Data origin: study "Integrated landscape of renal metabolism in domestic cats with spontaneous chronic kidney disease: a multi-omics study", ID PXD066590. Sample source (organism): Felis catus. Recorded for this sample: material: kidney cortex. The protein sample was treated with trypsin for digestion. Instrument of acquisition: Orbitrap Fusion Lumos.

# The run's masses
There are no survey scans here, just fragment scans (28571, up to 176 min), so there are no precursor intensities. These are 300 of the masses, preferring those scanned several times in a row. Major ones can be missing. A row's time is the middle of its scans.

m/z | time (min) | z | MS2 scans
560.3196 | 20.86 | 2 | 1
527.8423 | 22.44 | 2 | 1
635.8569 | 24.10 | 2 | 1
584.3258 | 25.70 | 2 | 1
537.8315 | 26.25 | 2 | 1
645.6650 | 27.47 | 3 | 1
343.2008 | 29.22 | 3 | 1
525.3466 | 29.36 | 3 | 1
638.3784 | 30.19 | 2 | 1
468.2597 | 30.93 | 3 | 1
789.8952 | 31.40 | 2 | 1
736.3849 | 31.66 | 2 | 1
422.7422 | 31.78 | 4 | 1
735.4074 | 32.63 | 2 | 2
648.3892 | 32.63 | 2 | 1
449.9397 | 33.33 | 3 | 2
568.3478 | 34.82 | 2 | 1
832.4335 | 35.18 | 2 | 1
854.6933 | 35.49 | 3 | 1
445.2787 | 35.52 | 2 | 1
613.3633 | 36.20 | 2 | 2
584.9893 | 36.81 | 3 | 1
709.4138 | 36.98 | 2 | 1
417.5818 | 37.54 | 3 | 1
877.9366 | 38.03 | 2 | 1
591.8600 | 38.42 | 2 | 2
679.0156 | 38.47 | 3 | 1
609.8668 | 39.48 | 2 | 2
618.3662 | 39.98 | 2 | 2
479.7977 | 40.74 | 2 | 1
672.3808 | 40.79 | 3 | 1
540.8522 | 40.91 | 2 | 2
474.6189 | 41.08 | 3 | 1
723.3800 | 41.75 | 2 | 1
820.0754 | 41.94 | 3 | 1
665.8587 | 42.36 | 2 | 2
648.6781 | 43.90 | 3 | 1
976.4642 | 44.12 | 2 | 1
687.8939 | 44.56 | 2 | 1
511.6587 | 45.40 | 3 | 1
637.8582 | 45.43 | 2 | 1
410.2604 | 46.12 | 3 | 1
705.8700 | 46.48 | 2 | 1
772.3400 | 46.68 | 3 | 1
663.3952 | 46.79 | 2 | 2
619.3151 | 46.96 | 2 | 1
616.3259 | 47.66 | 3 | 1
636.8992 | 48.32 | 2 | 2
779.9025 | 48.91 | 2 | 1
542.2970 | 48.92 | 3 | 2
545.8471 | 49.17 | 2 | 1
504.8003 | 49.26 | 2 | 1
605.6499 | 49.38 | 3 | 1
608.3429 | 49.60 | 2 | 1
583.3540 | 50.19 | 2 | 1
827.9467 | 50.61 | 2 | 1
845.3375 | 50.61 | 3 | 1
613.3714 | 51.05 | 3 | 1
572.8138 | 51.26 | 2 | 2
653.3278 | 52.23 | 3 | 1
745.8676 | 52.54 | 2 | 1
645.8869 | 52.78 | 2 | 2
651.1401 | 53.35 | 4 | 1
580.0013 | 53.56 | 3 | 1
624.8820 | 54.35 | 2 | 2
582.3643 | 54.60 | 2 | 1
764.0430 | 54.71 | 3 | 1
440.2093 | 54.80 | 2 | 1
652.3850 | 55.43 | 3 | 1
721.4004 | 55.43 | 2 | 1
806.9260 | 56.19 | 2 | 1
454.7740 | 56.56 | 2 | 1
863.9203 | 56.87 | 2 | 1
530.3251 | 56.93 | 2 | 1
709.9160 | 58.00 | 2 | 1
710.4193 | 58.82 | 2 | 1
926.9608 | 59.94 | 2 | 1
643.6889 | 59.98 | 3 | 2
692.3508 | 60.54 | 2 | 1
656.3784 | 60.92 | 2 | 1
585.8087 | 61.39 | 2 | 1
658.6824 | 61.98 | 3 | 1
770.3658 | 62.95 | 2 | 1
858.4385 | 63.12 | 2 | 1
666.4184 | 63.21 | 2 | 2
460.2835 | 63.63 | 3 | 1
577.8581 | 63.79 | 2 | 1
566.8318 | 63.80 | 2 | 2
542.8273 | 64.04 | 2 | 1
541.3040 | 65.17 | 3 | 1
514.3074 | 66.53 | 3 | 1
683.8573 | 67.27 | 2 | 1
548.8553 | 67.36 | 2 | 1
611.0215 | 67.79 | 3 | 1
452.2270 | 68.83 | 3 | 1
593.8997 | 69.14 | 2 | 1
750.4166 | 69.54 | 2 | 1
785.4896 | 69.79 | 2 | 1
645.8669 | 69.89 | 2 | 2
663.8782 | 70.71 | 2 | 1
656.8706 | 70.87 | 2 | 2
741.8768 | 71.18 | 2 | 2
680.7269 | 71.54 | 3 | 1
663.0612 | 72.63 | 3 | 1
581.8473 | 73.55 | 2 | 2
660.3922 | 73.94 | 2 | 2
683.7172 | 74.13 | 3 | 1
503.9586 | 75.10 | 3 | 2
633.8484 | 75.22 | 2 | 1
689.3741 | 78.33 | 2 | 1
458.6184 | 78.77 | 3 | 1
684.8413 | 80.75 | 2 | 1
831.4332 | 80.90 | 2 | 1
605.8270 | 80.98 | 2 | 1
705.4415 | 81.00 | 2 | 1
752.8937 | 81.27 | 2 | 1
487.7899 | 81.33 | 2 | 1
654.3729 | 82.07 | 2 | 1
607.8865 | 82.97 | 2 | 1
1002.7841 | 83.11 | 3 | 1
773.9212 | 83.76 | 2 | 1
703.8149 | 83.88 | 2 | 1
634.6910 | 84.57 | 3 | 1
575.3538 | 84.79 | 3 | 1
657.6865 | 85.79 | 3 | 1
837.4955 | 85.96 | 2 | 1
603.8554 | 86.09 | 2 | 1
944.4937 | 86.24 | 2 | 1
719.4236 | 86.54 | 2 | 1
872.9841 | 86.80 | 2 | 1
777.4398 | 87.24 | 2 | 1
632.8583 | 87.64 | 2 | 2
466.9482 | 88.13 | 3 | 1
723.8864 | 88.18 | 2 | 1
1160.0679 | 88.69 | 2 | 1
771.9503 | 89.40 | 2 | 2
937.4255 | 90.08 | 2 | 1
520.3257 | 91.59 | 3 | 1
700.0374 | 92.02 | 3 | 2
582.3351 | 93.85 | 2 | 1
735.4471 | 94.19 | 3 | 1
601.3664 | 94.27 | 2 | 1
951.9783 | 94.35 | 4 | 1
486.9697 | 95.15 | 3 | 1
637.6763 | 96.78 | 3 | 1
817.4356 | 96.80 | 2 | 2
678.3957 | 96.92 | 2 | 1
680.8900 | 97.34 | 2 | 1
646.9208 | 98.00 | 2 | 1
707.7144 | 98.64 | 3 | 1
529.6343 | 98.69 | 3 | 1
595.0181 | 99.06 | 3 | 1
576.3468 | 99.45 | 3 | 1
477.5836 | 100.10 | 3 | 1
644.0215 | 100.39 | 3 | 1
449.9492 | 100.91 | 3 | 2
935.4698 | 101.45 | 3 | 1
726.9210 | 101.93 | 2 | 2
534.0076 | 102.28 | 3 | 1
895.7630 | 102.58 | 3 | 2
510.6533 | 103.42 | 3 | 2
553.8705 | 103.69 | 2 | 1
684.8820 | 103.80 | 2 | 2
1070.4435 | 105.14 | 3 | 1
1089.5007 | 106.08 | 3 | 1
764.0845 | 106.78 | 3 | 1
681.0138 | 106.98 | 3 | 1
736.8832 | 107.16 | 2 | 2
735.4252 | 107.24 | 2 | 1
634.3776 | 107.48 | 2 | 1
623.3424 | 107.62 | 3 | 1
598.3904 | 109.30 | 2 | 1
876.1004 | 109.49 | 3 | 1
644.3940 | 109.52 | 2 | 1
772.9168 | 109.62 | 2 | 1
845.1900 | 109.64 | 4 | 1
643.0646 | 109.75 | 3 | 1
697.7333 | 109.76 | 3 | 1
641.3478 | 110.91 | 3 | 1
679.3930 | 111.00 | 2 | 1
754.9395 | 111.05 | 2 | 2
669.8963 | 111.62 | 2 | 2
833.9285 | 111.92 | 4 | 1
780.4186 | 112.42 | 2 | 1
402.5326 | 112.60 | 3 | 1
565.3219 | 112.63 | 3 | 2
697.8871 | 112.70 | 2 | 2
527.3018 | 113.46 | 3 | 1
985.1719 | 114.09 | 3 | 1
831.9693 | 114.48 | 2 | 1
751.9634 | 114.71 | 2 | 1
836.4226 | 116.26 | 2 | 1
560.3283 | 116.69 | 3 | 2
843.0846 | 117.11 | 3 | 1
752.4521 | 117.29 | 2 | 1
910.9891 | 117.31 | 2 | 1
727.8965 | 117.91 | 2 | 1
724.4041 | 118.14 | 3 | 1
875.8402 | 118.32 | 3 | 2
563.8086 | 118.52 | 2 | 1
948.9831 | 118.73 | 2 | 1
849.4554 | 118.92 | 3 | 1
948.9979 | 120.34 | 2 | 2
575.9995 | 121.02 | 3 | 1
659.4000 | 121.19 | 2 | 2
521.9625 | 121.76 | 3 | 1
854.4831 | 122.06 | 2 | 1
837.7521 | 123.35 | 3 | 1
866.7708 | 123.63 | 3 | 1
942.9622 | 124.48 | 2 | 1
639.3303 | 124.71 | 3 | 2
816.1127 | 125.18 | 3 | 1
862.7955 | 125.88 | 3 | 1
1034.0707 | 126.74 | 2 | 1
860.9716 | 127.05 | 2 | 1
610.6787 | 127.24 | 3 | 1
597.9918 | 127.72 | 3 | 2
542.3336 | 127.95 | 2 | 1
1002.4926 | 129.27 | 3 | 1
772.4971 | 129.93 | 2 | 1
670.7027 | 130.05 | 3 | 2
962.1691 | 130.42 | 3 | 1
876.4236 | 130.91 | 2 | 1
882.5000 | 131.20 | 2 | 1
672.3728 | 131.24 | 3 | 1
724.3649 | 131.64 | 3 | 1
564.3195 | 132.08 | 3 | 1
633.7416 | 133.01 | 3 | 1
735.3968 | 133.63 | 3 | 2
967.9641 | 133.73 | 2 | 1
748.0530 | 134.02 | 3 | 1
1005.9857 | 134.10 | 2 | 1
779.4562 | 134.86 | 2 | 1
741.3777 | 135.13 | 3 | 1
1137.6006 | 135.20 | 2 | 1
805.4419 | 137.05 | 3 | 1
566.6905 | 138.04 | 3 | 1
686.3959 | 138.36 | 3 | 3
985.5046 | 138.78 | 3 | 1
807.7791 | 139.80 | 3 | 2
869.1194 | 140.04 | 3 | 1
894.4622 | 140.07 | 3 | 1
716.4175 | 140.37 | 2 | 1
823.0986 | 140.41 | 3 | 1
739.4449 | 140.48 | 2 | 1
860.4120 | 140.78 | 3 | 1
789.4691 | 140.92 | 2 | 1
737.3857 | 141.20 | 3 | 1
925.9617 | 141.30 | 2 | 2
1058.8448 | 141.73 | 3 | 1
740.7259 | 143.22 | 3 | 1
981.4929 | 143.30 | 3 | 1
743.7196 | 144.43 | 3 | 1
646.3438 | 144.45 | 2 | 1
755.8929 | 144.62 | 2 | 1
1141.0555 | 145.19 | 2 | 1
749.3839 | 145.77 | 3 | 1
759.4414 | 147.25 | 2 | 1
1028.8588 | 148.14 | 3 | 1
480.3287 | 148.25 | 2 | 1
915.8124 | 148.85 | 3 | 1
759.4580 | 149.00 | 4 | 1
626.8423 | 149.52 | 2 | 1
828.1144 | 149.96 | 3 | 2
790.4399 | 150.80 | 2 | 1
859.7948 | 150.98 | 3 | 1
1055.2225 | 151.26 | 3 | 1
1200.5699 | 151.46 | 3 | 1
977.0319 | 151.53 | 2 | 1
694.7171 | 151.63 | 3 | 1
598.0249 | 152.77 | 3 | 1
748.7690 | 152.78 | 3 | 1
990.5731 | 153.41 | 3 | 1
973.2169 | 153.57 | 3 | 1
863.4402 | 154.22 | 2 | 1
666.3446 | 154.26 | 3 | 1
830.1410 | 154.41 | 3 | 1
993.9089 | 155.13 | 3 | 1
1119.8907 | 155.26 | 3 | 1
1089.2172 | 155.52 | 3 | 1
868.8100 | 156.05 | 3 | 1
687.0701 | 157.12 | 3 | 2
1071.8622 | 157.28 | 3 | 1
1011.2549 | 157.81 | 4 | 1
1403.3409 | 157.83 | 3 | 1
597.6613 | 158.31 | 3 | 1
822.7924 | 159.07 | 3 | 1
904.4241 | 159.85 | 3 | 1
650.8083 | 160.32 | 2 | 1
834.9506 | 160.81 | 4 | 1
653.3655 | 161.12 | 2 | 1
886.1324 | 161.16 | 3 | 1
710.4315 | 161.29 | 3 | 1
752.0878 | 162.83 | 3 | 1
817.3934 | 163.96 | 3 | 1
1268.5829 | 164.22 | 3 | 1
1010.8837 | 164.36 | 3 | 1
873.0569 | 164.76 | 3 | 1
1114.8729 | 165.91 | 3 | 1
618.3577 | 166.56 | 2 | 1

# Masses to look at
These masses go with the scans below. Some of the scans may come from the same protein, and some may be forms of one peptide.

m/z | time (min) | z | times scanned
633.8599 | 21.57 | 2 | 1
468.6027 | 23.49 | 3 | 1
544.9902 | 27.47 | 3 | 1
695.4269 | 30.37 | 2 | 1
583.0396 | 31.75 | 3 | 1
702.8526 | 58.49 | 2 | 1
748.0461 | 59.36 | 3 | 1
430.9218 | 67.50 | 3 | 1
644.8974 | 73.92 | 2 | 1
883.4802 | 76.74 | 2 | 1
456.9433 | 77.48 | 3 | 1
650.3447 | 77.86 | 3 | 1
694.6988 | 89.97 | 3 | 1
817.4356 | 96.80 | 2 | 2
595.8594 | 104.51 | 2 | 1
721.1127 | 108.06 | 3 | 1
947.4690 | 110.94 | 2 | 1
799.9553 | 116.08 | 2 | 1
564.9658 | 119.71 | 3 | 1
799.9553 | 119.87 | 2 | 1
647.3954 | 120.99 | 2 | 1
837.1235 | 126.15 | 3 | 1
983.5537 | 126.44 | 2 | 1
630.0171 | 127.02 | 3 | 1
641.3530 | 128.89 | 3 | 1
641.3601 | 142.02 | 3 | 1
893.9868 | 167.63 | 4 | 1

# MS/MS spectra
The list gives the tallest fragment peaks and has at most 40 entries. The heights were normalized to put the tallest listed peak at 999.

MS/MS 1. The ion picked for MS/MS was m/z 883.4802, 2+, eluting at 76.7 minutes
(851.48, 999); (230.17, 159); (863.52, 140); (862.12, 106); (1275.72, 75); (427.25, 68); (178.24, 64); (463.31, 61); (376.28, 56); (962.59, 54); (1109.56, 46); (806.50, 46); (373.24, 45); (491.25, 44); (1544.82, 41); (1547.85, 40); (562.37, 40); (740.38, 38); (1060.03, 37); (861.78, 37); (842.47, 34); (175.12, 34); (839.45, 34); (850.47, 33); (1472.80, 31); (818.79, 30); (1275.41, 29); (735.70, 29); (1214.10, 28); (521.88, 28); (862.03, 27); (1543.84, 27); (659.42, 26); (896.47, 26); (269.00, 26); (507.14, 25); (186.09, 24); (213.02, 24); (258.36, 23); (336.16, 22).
Peak annotations:
376.28 y1
463.31 y2
562.37 y3
806.50 y5
863.52 y6
962.59 y7
1275.72 y10
491.25 b2
427.25 b2-CH4SO
740.38 b5-CH4SO
839.45 b6-CH4SO
896.47 b7-CH4SO
851.48 precursor-CH4SO^2+
230.17 intact tag
First choice: [TMT6plex]-M[Oxidation]NPSEVGPFVSK[TMT6plex]
How sure: 0.99

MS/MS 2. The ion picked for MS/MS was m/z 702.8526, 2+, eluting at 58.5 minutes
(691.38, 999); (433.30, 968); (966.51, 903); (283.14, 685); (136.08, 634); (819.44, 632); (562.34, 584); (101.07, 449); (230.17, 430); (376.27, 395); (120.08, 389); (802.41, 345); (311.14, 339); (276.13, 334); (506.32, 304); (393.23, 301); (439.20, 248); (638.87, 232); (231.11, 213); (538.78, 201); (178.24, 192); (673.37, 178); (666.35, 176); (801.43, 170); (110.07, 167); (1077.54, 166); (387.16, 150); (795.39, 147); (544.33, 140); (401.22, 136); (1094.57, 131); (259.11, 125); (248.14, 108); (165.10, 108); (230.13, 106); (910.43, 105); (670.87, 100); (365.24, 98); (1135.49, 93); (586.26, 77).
Peak annotations:
376.27 y1
433.30 y2
562.34 y3
691.38 y4
819.44 y5
966.51 y6
1094.57 y7
311.14 b2
439.20 b3
586.26 b4
544.33 y3-H2O
673.37 y4-H2O
801.43 y5-H2O
802.41 y5-NH3
401.22 y5-H2O^2+
1077.54 y7-NH3
538.78 y7-H2O^2+
283.14 a2
248.14 int(FQ-CO)
276.13 int(FQ)
101.07 Imm-Q
120.08 Imm-F
136.08 Imm-Y
230.17 intact tag
First choice: YFQFQEEGK[TMT6plex]
How sure: 0.99

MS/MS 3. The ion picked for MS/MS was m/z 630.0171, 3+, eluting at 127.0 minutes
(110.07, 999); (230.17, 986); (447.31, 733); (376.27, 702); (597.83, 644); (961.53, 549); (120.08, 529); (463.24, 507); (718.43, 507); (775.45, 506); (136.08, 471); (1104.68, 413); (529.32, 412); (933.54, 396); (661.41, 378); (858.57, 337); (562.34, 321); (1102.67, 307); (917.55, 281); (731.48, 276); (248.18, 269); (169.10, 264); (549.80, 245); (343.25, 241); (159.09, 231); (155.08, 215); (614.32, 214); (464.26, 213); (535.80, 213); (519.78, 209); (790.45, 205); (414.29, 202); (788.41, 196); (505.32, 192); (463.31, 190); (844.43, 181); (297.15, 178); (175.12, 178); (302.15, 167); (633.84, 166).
Peak annotations:
376.27 y1
447.31 y2
562.34 y3
661.41 y4
790.45 y5
464.26 y6^2+
718.43 b4
775.45 b5
961.53 b6
549.80 b7^2+
614.32 b8^2+
933.54 a6
110.07 Imm-H
120.08 Imm-F
159.09 Imm-W
230.17 intact tag
First choice: [TMT6plex]-FIIDGWHEVDAK[TMT6plex]
How sure: 0.98

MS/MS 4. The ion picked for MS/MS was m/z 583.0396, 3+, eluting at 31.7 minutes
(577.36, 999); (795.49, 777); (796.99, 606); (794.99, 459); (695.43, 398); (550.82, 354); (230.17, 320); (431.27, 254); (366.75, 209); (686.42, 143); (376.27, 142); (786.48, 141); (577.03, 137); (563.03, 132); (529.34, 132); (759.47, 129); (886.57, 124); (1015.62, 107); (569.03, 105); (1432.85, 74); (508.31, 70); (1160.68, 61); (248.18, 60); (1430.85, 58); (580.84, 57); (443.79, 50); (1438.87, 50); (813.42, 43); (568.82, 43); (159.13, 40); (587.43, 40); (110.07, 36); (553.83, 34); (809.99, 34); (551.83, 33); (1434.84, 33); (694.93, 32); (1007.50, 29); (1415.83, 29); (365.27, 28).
Peak annotations:
376.27 y1
366.75 y4^2+
431.27 y5^2+
1160.68 y8
580.84 y8^2+
587.43 b1
886.57 b4
443.79 b4^2+
1015.62 b5
508.31 b5^2+
551.83 b6^2+
686.42 b8^2+
577.03 precursor-H2O^3+
577.36 precursor-NH3^3+
230.17 intact tag
First choice: [TMT6plex]-K[TMT6plex]GIEESLRK[TMT6plex]
How sure: 0.99

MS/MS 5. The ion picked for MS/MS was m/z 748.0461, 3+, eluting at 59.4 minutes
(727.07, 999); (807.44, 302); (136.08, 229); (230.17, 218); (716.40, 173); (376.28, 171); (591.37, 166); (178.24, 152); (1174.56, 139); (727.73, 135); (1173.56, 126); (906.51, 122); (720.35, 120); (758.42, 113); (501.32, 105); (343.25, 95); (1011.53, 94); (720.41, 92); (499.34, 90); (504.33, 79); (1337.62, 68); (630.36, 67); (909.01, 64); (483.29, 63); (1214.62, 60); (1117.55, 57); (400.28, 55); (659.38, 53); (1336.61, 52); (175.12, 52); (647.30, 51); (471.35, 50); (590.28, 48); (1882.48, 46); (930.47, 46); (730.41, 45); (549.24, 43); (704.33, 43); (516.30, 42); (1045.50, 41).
Peak annotations:
376.28 y1
504.33 y2
591.37 y3
720.41 y4
807.44 y5
906.51 y6
501.32 b3
630.36 b4
758.42 b5
930.47 b7
1045.50 b8
1173.56 b10
136.08 Imm-Y
230.17 intact tag
1174.56 b10 13C
First choice: [TMT6plex]-TGIEQGN[Deamidated]DAGYVSESQK[TMT6plex]
How sure: 0.98

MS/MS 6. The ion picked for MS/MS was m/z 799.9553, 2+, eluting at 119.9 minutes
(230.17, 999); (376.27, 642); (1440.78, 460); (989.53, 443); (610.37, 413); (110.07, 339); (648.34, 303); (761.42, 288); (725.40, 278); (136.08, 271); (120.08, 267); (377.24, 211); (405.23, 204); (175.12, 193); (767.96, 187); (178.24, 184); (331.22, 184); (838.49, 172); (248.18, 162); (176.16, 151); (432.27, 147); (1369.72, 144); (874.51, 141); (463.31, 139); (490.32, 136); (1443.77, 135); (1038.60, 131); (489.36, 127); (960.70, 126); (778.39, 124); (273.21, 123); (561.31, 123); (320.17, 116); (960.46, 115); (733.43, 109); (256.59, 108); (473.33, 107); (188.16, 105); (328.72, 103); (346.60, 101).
Peak annotations:
376.27 y1
463.31 y2
610.37 y3
725.40 y4
838.49 y5
1038.60 y7
331.22 b1
432.27 b2
561.31 b3
648.34 b4
761.42 b5
874.51 b6
989.53 b7
733.43 a5
120.08 Imm-F
230.17 intact tag
First choice: [TMT6plex]-TTESLIDFSK[TMT6plex]
How sure: 0.99

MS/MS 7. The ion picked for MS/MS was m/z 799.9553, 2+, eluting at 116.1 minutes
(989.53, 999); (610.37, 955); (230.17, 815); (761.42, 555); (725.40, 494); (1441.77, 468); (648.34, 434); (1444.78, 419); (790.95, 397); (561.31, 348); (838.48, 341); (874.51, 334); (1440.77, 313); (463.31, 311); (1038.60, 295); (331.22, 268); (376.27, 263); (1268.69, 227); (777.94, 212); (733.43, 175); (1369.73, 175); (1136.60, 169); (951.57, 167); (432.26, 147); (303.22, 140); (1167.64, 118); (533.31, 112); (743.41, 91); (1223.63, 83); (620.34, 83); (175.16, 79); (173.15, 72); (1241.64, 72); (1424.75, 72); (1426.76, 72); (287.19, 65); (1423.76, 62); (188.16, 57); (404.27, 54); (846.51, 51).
Same precursor as scan 6, but 4 min earlier. Shared peaks include that scan's b6, b7, y1, y2, y3, y4, y5 and y7.
Peak annotations:
376.27 y1
463.31 y2
610.37 y3
725.40 y4
838.48 y5
951.57 y6
1038.60 y7
1167.64 y8
1268.69 y9
331.22 b1
432.26 b2
561.31 b3
648.34 b4
761.42 b5
874.51 b6
989.53 b7
1136.60 b8
1223.63 b9
743.41 b5-H2O
303.22 a1
404.27 a2
533.31 a3
620.34 a4
733.43 a5
846.51 a6
790.95 precursor-H2O^2+
230.17 intact tag
First choice: [TMT6plex]-TTESLIDFSK[TMT6plex]
How sure: 0.99

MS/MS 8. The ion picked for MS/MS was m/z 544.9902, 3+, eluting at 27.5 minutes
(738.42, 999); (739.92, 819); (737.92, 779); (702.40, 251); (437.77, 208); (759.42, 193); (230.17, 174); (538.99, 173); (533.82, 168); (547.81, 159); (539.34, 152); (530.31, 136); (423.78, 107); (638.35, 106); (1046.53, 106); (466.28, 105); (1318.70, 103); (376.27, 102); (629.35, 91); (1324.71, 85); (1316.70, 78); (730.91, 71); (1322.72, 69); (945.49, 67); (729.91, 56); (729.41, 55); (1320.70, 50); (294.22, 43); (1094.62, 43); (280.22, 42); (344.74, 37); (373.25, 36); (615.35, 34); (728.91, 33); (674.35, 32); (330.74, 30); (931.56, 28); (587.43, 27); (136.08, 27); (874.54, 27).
Peak annotations:
376.27 y1
539.34 y2
702.40 y3
759.42 y4
945.49 y6
1046.53 y7
587.43 b1
294.22 b1^2+
344.74 b2^2+
373.25 b3^2+
874.54 b4
437.77 b4^2+
931.56 b5
466.28 b5^2+
1094.62 b6
547.81 b6^2+
629.35 b7^2+
538.99 precursor-H2O^3+
136.08 Imm-Y
230.17 intact tag
First choice: [TMT6plex]-K[TMT6plex]TGEGYYK[TMT6plex]
How sure: 0.99

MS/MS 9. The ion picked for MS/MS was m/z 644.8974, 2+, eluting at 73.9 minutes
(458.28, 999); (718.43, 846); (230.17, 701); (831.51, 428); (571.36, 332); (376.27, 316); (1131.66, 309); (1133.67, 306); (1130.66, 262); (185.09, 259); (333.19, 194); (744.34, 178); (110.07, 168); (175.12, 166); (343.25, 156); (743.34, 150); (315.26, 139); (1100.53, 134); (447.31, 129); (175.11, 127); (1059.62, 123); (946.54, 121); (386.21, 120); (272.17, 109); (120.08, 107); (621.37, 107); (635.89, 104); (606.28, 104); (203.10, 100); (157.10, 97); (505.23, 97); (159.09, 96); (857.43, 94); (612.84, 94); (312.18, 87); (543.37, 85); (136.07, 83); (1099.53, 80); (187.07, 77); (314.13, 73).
Peak annotations:
376.27 y1
621.37 y4
718.43 y5
831.51 y6
946.54 y7
343.25 b1
458.28 b2
571.36 b3
315.26 a1
543.37 a3
635.89 precursor-H2O^2+
157.10 int(PS-CO)
185.09 int(PS)
230.17 intact tag
First choice: [TMT6plex]-LDLPSGTK[TMT6plex]
How sure: 0.99

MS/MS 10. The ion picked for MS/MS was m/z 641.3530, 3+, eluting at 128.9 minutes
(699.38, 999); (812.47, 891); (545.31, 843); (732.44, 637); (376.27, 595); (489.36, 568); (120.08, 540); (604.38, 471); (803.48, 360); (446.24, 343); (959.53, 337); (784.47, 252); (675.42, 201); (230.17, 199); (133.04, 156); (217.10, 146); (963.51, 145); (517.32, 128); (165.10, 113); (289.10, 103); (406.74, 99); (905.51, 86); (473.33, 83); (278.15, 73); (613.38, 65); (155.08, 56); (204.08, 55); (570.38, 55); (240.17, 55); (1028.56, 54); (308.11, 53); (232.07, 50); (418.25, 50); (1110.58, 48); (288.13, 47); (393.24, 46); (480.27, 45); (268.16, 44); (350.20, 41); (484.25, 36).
Peak annotations:
376.27 y1
489.36 y2
604.38 y3
675.42 y4
732.44 y5
803.48 y6
963.51 y7
1110.58 y8
446.24 b2
545.31 b3
699.38 b5
812.47 b6
959.53 b7
393.24 y6-H2O^2+
418.25 a2
517.32 a3
784.47 a6
155.08 int(PG)
204.08 int(C[Carbamidomethyl]A-CO)
232.07 int(C[Carbamidomethyl]A)
268.16 int(PGI)
289.10 int(C[Carbamidomethyl]AG)
308.11 int(FC[Carbamidomethyl])
120.08 Imm-F
133.04 Imm-C(cam)
230.17 intact tag
First choice: [TMT6plex]-SEVPGIFC[Carbamidomethyl]AGADLK[TMT6plex]
How sure: 0.99

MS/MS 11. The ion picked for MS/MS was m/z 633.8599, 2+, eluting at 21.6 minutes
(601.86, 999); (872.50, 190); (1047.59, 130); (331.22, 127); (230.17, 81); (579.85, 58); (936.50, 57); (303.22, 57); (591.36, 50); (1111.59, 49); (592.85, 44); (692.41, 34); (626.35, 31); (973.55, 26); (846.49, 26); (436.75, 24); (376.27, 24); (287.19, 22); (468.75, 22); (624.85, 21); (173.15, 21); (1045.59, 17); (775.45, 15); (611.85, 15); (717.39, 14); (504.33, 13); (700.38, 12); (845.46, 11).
Peak annotations:
376.27 y1
504.33 y2
591.36 y3
692.41 y4
936.50 y6
468.75 y6^2+
331.22 b1
775.45 y5-CH4SO
872.50 y6-CH4SO
436.75 y6-CH4SO^2+
303.22 a1
601.86 precursor-CH4SO^2+
624.85 precursor-H2O^2+
230.17 intact tag
First choice: [TMT6plex]-TPM[Oxidation]TSQK[TMT6plex]
How sure: 0.99

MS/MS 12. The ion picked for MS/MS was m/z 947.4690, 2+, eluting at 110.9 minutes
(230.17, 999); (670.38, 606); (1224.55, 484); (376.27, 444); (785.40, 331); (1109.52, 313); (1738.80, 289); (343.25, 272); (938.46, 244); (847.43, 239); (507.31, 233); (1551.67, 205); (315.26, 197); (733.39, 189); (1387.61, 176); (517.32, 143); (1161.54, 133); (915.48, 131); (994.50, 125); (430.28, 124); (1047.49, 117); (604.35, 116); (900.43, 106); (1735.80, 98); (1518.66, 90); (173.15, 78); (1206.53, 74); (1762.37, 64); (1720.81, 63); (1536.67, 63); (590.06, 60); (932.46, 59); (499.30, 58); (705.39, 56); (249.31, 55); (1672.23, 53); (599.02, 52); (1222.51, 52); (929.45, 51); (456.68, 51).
Peak annotations:
376.27 y1
507.31 y2
670.38 y3
785.40 y4
900.43 y5
1047.49 y6
1161.54 y7
1551.67 y11
343.25 b1
430.28 b2
517.32 b3
604.35 b4
733.39 b5
847.43 b6
994.50 b7
1109.52 b8
1224.55 b9
1387.61 b10
1518.66 b11
499.30 b3-H2O
1206.53 b9-H2O
315.26 a1
705.39 a5
938.46 precursor-H2O^2+
230.17 intact tag
First choice: [TMT6plex]-LSSSENFDDYMK[TMT6plex]
How sure: 0.99

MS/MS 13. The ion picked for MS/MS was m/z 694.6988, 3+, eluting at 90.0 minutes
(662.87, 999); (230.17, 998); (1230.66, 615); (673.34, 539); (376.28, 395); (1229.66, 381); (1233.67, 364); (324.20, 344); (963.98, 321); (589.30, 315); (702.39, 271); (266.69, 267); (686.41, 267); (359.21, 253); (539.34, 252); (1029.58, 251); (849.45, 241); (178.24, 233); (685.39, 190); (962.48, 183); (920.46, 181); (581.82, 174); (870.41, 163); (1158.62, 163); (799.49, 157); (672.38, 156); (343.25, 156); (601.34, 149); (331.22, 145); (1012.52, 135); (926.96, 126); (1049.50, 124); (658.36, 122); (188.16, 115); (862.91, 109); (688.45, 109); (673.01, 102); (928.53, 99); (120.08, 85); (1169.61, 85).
Peak annotations:
376.28 y1
266.69 y2^2+
324.20 y3^2+
581.82 y8^2+
870.41 y13^2+
343.25 b1
658.36 b4
920.46 b6
1049.50 b7
120.08 Imm-F
230.17 intact tag
First choice: [TMT6plex]-LGEEFDEVTADDRK[TMT6plex]
How sure: 0.99

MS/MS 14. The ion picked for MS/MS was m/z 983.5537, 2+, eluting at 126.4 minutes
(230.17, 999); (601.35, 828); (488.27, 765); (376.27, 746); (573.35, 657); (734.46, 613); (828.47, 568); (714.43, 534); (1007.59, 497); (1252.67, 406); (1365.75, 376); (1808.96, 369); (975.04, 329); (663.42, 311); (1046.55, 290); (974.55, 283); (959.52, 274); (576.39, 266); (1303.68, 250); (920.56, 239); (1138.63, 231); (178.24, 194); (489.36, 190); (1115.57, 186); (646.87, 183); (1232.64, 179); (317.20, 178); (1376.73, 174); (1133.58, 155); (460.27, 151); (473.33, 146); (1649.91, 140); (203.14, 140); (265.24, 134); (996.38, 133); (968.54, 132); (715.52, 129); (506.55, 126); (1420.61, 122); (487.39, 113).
Peak annotations:
376.27 y1
489.36 y2
576.39 y3
663.42 y4
734.46 y5
920.56 y7
1007.59 y8
1138.63 y9
1252.67 y10
1365.75 y11
1649.91 y14
317.20 b1
488.27 b3
601.35 b4
714.43 b5
828.47 b6
959.52 b7
1046.55 b8
1133.58 b9
1232.64 b10
1303.68 b11
1115.57 b9-H2O
460.27 a3
573.35 a4
974.55 precursor-H2O^2+
975.04 precursor-NH3^2+
230.17 intact tag
First choice: [TMT6plex]-SGNIINMSSVASSLK[TMT6plex]
How sure: 0.99

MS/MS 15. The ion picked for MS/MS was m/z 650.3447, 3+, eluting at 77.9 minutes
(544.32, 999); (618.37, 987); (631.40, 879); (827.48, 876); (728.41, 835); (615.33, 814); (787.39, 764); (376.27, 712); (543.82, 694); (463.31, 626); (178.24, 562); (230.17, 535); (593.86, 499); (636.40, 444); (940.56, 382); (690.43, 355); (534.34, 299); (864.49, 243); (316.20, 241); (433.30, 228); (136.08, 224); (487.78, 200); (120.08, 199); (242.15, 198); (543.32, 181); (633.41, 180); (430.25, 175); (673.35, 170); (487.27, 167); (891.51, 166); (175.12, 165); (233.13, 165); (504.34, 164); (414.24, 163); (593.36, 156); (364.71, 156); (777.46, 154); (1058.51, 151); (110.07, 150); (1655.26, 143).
Peak annotations:
376.27 y1
433.30 y2
534.34 y3
631.40 y4
316.20 y4^2+
891.51 y6
430.25 b2
673.35 b4
787.39 b5
1058.51 b8
136.08 Imm-Y
230.17 intact tag
First choice: [TMT6plex]-EAWGNPSSPYPTGK[TMT6plex]
How sure: 0.98

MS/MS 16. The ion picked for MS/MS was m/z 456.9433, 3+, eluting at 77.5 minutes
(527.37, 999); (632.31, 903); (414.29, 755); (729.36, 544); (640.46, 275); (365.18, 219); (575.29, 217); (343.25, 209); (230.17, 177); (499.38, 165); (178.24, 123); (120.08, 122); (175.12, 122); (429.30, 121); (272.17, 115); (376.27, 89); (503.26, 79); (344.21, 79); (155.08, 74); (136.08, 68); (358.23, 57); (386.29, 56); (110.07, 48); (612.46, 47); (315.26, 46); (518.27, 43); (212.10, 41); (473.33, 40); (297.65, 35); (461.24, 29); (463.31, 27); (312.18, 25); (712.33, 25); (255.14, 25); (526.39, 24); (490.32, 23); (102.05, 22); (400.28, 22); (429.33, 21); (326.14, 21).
Peak annotations:
175.12 y1
461.24 y4
518.27 y5
575.29 y6
632.31 y7
729.36 y8
365.18 y8^2+
343.25 b1
414.29 b2
527.37 b3
640.46 b4
712.33 y8-NH3
315.26 a1
386.29 a2
499.38 a3
612.46 a4
155.08 int(PG)
212.10 int(PGG)
326.14 int(PGGGG)
230.17 intact tag
First choice: [TMT6plex]-LAIIPGGGGTQR
How sure: 0.99

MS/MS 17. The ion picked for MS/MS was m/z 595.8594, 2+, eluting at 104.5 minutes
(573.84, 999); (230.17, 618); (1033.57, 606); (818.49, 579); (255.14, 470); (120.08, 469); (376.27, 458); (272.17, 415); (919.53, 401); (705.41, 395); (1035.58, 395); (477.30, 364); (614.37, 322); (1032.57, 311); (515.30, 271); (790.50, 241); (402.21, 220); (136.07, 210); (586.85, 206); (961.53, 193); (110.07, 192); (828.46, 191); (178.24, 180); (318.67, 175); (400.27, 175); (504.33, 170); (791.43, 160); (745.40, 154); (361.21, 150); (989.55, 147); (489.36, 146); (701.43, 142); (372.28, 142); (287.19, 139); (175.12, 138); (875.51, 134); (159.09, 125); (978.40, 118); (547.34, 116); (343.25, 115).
Peak annotations:
175.12 y1
272.17 y2
791.43 y7
287.19 b1
400.27 b2
547.34 b3
705.41 b5
818.49 b6
919.53 b7
255.14 y2-NH3
372.28 a2
790.50 a6
586.85 precursor-H2O^2+
120.08 Imm-F
230.17 intact tag
First choice: [TMT6plex]-GLFTGLTPR
How sure: 0.99

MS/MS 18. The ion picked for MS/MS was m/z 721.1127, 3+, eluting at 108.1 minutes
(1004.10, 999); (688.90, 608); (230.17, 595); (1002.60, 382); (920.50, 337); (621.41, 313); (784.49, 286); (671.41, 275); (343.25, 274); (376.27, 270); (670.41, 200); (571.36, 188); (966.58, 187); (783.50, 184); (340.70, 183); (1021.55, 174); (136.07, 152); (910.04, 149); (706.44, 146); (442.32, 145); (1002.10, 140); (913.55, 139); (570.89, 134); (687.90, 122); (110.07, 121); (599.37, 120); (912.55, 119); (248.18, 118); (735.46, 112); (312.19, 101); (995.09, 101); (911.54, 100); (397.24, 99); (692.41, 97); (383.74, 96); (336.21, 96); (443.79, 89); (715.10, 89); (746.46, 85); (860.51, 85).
Peak annotations:
376.27 y1
692.41 y4
920.50 y6
1021.55 y7
746.46 y9^2+
860.51 y11^2+
910.04 y12^2+
343.25 b1
442.32 b2
571.36 b3
570.89 b6^2+
621.41 b7^2+
735.46 b9^2+
715.10 precursor-H2O^3+
230.17 intact tag
First choice: [TMT6plex]-LVEVIK[TMT6plex]TPMTSQK[TMT6plex]
How sure: 0.99

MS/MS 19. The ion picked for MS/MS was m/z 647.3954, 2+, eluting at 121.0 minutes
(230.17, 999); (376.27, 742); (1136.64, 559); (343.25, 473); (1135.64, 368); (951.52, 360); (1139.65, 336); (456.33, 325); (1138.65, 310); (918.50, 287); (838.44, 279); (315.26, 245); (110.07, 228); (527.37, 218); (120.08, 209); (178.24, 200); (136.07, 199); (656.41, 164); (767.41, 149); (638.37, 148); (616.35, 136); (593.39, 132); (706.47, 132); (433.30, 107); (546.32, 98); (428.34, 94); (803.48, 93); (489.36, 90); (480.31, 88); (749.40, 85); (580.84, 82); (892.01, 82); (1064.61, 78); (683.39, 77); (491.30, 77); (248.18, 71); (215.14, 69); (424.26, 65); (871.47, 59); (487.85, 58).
Peak annotations:
376.27 y1
491.30 y2
638.37 y3
767.41 y4
838.44 y5
951.52 y6
343.25 b1
456.33 b2
527.37 b3
656.41 b4
803.48 b5
918.50 b6
749.40 y4-H2O
315.26 a1
428.34 a2
120.08 Imm-F
230.17 intact tag
First choice: [TMT6plex]-LLAEFDK[TMT6plex]
How sure: 0.99

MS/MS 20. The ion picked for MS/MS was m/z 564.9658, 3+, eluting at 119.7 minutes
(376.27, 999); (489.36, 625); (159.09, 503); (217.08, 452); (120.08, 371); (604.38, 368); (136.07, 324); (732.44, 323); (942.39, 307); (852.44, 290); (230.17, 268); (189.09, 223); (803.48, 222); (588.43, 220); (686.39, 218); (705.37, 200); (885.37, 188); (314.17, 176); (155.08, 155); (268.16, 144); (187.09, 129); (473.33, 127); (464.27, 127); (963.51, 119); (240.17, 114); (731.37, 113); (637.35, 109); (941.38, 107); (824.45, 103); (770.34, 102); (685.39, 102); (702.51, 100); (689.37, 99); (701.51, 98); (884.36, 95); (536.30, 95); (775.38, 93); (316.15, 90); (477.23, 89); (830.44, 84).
Relative to scan 10, this peptide measures about 229.16 Da lighter. Recurring here: scan 10's y1, y2, y3, y5, y6 and y7. Moved by the same mass: that scan's b2 to 217.08, b3 to 316.15.
Peak annotations:
376.27 y1
489.36 y2
604.38 y3
732.44 y5
803.48 y6
963.51 y7
689.37 y11^2+
217.08 b2
316.15 b3
189.09 a2
155.08 int(PG)
268.16 int(PGI)
120.08 Imm-F
230.17 intact tag
First choice: SEVPGIFC[Carbamidomethyl]AGADLK[TMT6plex]
How sure: 0.99

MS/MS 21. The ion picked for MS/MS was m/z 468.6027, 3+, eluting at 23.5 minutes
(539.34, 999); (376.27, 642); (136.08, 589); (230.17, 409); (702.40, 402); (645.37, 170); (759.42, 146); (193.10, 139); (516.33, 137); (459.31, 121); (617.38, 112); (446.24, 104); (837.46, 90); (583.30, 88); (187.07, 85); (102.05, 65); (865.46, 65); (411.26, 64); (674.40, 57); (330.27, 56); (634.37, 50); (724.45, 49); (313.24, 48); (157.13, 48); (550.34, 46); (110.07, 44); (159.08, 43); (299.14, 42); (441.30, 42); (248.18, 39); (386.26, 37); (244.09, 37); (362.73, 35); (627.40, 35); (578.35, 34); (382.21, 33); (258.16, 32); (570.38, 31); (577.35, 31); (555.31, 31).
Compared with scan 8, this peptide measures about 229.16 Da lighter. Shared peaks include that scan's y1, y2 and y4. Moved by the same mass: scan 8's b4 to 645.37, b5 to 702.40, b6 to 865.46.
Peak annotations:
376.27 y1
539.34 y2
759.42 y4
459.31 b2
516.33 b3
645.37 b4
702.40 b5
865.46 b6
441.30 b2-H2O
330.27 a1
617.38 a4
674.40 a5
837.46 a6
159.08 int(TG)
187.07 int(GE)
244.09 int(GEG)
102.05 Imm-E
136.08 Imm-Y
230.17 intact tag
First choice: K[TMT6plex]TGEGYYK[TMT6plex]
How sure: 0.85
Next best: [TMT6plex]-KTGEGYYK[TMT6plex] 0.05

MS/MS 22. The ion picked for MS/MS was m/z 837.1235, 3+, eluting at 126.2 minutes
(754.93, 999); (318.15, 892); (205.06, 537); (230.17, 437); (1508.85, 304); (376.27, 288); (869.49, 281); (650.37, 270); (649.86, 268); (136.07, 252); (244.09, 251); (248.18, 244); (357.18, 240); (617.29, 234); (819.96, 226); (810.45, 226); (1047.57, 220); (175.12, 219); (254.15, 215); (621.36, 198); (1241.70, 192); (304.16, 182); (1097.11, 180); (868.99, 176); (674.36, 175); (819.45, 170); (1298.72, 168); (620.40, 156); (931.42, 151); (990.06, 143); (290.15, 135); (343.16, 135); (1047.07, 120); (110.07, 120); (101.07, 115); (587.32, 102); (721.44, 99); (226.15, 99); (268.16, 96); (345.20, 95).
Peak annotations:
175.12 y1
304.16 y2
617.29 y5
1241.70 y9
621.36 y9^2+
1298.72 y10
649.86 y10^2+
1508.85 y12
754.93 y12^2+
819.45 y13^2+
868.99 y14^2+
1047.07 y17^2+
205.06 b2
318.15 b3
810.45 y13-H2O^2+
254.15 b3-CH4SO
290.15 a3
244.09 int(DQ)
268.16 int(PLG)
343.16 int(VDQ)
357.18 int(DQL)
101.07 Imm-Q
230.17 intact tag
650.37 y10^2+ 13C
819.96 y13^2+ 13C
869.49 y14^2+ 13C
1047.57 y17^2+ 13C
First choice: M[Oxidation]GLVDQLVEPLGPGLK[TMT6plex]PSEER
How sure: 0.99

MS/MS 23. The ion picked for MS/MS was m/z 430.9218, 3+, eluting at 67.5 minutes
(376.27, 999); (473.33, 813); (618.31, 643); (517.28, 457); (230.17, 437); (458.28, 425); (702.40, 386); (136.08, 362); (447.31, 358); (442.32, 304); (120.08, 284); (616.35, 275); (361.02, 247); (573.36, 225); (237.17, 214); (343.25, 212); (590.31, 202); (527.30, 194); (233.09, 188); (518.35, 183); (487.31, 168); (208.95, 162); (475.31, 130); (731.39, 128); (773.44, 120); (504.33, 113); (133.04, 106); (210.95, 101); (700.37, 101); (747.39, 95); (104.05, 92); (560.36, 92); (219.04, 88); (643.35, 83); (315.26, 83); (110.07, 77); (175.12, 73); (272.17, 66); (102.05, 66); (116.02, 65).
Peak annotations:
376.27 y1
473.33 y2
237.17 y2^2+
560.36 y3
343.25 b1
458.28 b2
618.31 b3
731.39 b4
272.17 y3-NH3^2+
315.26 a1
590.31 a3
133.04 Imm-C(cam)
230.17 intact tag
First choice: [TMT6plex]-IDC[Carbamidomethyl]LSPK[TMT6plex]
How sure: 0.98

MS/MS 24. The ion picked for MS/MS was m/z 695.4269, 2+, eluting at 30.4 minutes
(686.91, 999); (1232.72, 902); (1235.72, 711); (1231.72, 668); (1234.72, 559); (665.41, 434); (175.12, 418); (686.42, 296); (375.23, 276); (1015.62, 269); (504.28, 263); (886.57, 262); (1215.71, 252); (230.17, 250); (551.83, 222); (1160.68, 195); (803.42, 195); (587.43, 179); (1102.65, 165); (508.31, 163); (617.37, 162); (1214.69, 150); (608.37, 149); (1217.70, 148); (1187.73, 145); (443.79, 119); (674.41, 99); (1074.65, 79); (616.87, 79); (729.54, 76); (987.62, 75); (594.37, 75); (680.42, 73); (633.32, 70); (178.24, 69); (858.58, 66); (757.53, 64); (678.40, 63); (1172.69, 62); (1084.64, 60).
Relative to scan 4, this peptide measures about 357.26 Da lighter. The peaks in common include scan 4's b1, b4, b4^2+, b5, b5^2+ and b6^2+. Moved by the same mass: that scan's y8 to 803.42 (y7 here).
Peak annotations:
175.12 y1
375.23 y3
504.28 y4
633.32 y5
803.42 y7
587.43 b1
757.53 b3
886.57 b4
443.79 b4^2+
1015.62 b5
508.31 b5^2+
1102.65 b6
551.83 b6^2+
608.37 b7^2+
1084.64 b6-H2O
729.54 a3
858.58 a4
987.62 a5
1074.65 a6
686.42 precursor-H2O^2+
686.91 precursor-NH3^2+
230.17 intact tag
First choice: [TMT6plex]-K[TMT6plex]GIEESLR
How sure: 0.99

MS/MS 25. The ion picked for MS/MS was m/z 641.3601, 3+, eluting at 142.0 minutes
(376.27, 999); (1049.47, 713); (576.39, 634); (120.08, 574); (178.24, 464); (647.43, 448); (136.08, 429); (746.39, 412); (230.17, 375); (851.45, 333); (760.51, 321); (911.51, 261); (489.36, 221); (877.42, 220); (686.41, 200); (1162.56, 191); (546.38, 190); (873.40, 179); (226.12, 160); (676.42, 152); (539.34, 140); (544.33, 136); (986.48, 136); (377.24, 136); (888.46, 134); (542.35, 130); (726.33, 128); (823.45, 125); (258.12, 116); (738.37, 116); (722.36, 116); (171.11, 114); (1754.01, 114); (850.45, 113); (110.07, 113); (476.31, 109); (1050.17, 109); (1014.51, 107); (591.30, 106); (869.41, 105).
Peak annotations:
376.27 y1
489.36 y2
576.39 y3
647.43 y4
760.51 y5
544.33 b3
746.39 b5
877.42 b6
1049.47 b8
1162.56 b9
171.11 int(GI)
230.17 intact tag
First choice: [TMT6plex]-SLNSDMDGILASLK[TMT6plex]
How sure: 0.99

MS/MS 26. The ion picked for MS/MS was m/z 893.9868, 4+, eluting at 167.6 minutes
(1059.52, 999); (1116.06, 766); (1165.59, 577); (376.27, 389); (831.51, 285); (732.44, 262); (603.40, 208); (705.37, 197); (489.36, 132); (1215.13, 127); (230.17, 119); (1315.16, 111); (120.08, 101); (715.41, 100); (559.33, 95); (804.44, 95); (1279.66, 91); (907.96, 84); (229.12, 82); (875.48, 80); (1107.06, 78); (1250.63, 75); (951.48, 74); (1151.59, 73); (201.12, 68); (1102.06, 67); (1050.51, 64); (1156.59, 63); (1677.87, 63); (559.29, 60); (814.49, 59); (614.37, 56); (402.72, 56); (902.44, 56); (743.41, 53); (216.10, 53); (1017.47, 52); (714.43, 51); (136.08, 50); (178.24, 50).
Peak annotations:
376.27 y1
489.36 y2
603.40 y3
732.44 y4
831.51 y5
559.33 b3
1250.63 b10
1677.87 b15
907.96 b16^2+
951.48 b17^2+
1059.52 b19^2+
1116.06 b20^2+
1165.59 b21^2+
1215.13 b22^2+
1279.66 b23^2+
1315.16 b24^2+
714.43 y4-H2O
715.41 y4-NH3
814.49 y5-NH3
1050.51 b19-H2O^2+
1107.06 b20-H2O^2+
1156.59 b21-H2O^2+
201.12 int(SI)
229.12 int(LN[Deamidated])
230.17 intact tag
First choice: [TMT6plex]-TLN[Deamidated]SISTSTDAASVVHSTDLVVEAIVENLK[TMT6plex]
How sure: 0.95

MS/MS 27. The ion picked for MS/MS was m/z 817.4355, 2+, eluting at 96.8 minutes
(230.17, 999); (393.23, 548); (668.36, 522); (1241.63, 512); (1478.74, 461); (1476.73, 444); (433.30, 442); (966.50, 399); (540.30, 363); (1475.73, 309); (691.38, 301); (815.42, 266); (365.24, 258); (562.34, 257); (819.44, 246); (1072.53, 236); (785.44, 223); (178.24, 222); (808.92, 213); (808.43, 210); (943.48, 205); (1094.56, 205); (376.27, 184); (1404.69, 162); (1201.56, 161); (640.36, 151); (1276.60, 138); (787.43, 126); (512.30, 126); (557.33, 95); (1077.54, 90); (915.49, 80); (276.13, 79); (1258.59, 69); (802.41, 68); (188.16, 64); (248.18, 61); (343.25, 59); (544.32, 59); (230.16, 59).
Compared with scan 2, this peptide measures about 229.17 Da heavier. The peaks in common include scan 2's y1, y2, y3, y4, y5, y6 and y7. Moved by the same mass: that scan's b2 to 540.30, b3 to 668.36, b4 to 815.42.
Peak annotations:
376.27 y1
433.30 y2
562.34 y3
691.38 y4
819.44 y5
966.50 y6
1094.56 y7
1241.63 y8
393.23 b1
540.30 b2
668.36 b3
815.42 b4
943.48 b5
1072.53 b6
1201.56 b7
1258.59 b8
544.32 y3-H2O
802.41 y5-NH3
1077.54 y7-NH3
365.24 a1
512.30 a2
640.36 a3
787.43 a4
915.49 a5
808.43 precursor-H2O^2+
808.92 precursor-NH3^2+
276.13 int(FQ)
230.17 intact tag
First choice: [TMT6plex]-YFQFQEEGK[TMT6plex]
How sure: 0.99

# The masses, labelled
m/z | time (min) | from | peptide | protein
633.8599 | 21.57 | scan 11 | [TMT6plex]-TPM[Oxidation]TSQK[TMT6plex] | HADH
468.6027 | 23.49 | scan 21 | K[TMT6plex]TGEGYYK[TMT6plex] (site uncertain) | HADH
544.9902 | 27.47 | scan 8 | [TMT6plex]-K[TMT6plex]TGEGYYK[TMT6plex] | HADH
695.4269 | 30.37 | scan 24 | [TMT6plex]-K[TMT6plex]GIEESLR | HADH
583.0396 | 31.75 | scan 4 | [TMT6plex]-K[TMT6plex]GIEESLRK[TMT6plex] | HADH
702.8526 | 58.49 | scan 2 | YFQFQEEGK[TMT6plex] | ARPC2
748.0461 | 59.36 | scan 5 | [TMT6plex]-TGIEQGN[Deamidated]DAGYVSESQK[TMT6plex] | HADHA
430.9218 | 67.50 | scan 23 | [TMT6plex]-IDC[Carbamidomethyl]LSPK[TMT6plex] | PITRM1
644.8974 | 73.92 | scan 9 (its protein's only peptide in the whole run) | [TMT6plex]-LDLPSGTK[TMT6plex] | NHLRC2 (rests on one peptide)
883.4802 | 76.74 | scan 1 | [TMT6plex]-M[Oxidation]NPSEVGPFVSK[TMT6plex] | AUH
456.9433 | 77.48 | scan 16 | [TMT6plex]-LAIIPGGGGTQR | AUH
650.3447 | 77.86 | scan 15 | [TMT6plex]-EAWGNPSSPYPTGK[TMT6plex] | SCLY
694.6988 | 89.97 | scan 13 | [TMT6plex]-LGEEFDEVTADDRK[TMT6plex] | FABP4
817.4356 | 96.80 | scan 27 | [TMT6plex]-YFQFQEEGK[TMT6plex] | ARPC2
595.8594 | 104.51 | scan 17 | [TMT6plex]-GLFTGLTPR | MTCH2
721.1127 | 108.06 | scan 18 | [TMT6plex]-LVEVIK[TMT6plex]TPMTSQK[TMT6plex] | HADH
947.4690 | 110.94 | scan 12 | [TMT6plex]-LSSSENFDDYMK[TMT6plex] | FABP4
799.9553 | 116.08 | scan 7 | [TMT6plex]-TTESLIDFSK[TMT6plex] | HADH
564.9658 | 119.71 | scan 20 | SEVPGIFC[Carbamidomethyl]AGADLK[TMT6plex] | AUH
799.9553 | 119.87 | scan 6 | [TMT6plex]-TTESLIDFSK[TMT6plex] | HADH
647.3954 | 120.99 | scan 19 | [TMT6plex]-LLAEFDK[TMT6plex] | SCLY
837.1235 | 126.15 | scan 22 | M[Oxidation]GLVDQLVEPLGPGLK[TMT6plex]PSEER | HADHA
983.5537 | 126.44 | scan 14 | [TMT6plex]-SGNIINMSSVASSLK[TMT6plex] | BDH2
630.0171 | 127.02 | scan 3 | [TMT6plex]-FIIDGWHEVDAK[TMT6plex] | HADH
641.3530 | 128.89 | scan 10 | [TMT6plex]-SEVPGIFC[Carbamidomethyl]AGADLK[TMT6plex] | AUH
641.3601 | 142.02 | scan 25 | [TMT6plex]-SLNSDMDGILASLK[TMT6plex] | HADHA
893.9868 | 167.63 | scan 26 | [TMT6plex]-TLN[Deamidated]SISTSTDAASVVHSTDLVVEAIVENLK[TMT6plex] | HADH

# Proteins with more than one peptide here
- Scans 1, 10, 16 and 20: 3 peptides of AU RNA binding methylglutaconyl-CoA hydratase (AUH, A0ABI7WX74). These scans cover residues 131-144, 149-160 and 212-223 of its 339 residues.
- Scans 3, 4, 6, 7, 8, 11, 18, 21, 24 and 26: 8 peptides of 3-hydroxyacyl-CoA dehydrogenase (HADH, A0ABI7YC58). These scans cover residues 68-76, 96-125, 180-202, 272-283 and 305-312 of its 314 residues.
- Scans 5, 22 and 25: 3 peptides of enoyl-CoA hydratase (HADHA, A0ABI7XMS2). These scans cover residues 215-235, 310-326 and 647-660 of its 791 residues.
- Scans 12 and 13: 2 peptides of Cytosolic fatty-acid binding proteins domain-containing protein (FABP4, A0ABI7W7X0). These scans cover residues 11-22 and 67-80 of its 132 residues.
- Scans 15 and 19: 2 peptides of Selenocysteine lyase (SCLY, A0ABI7X0A7). These scans cover residues 56-69 and 325-331 of its 442 residues.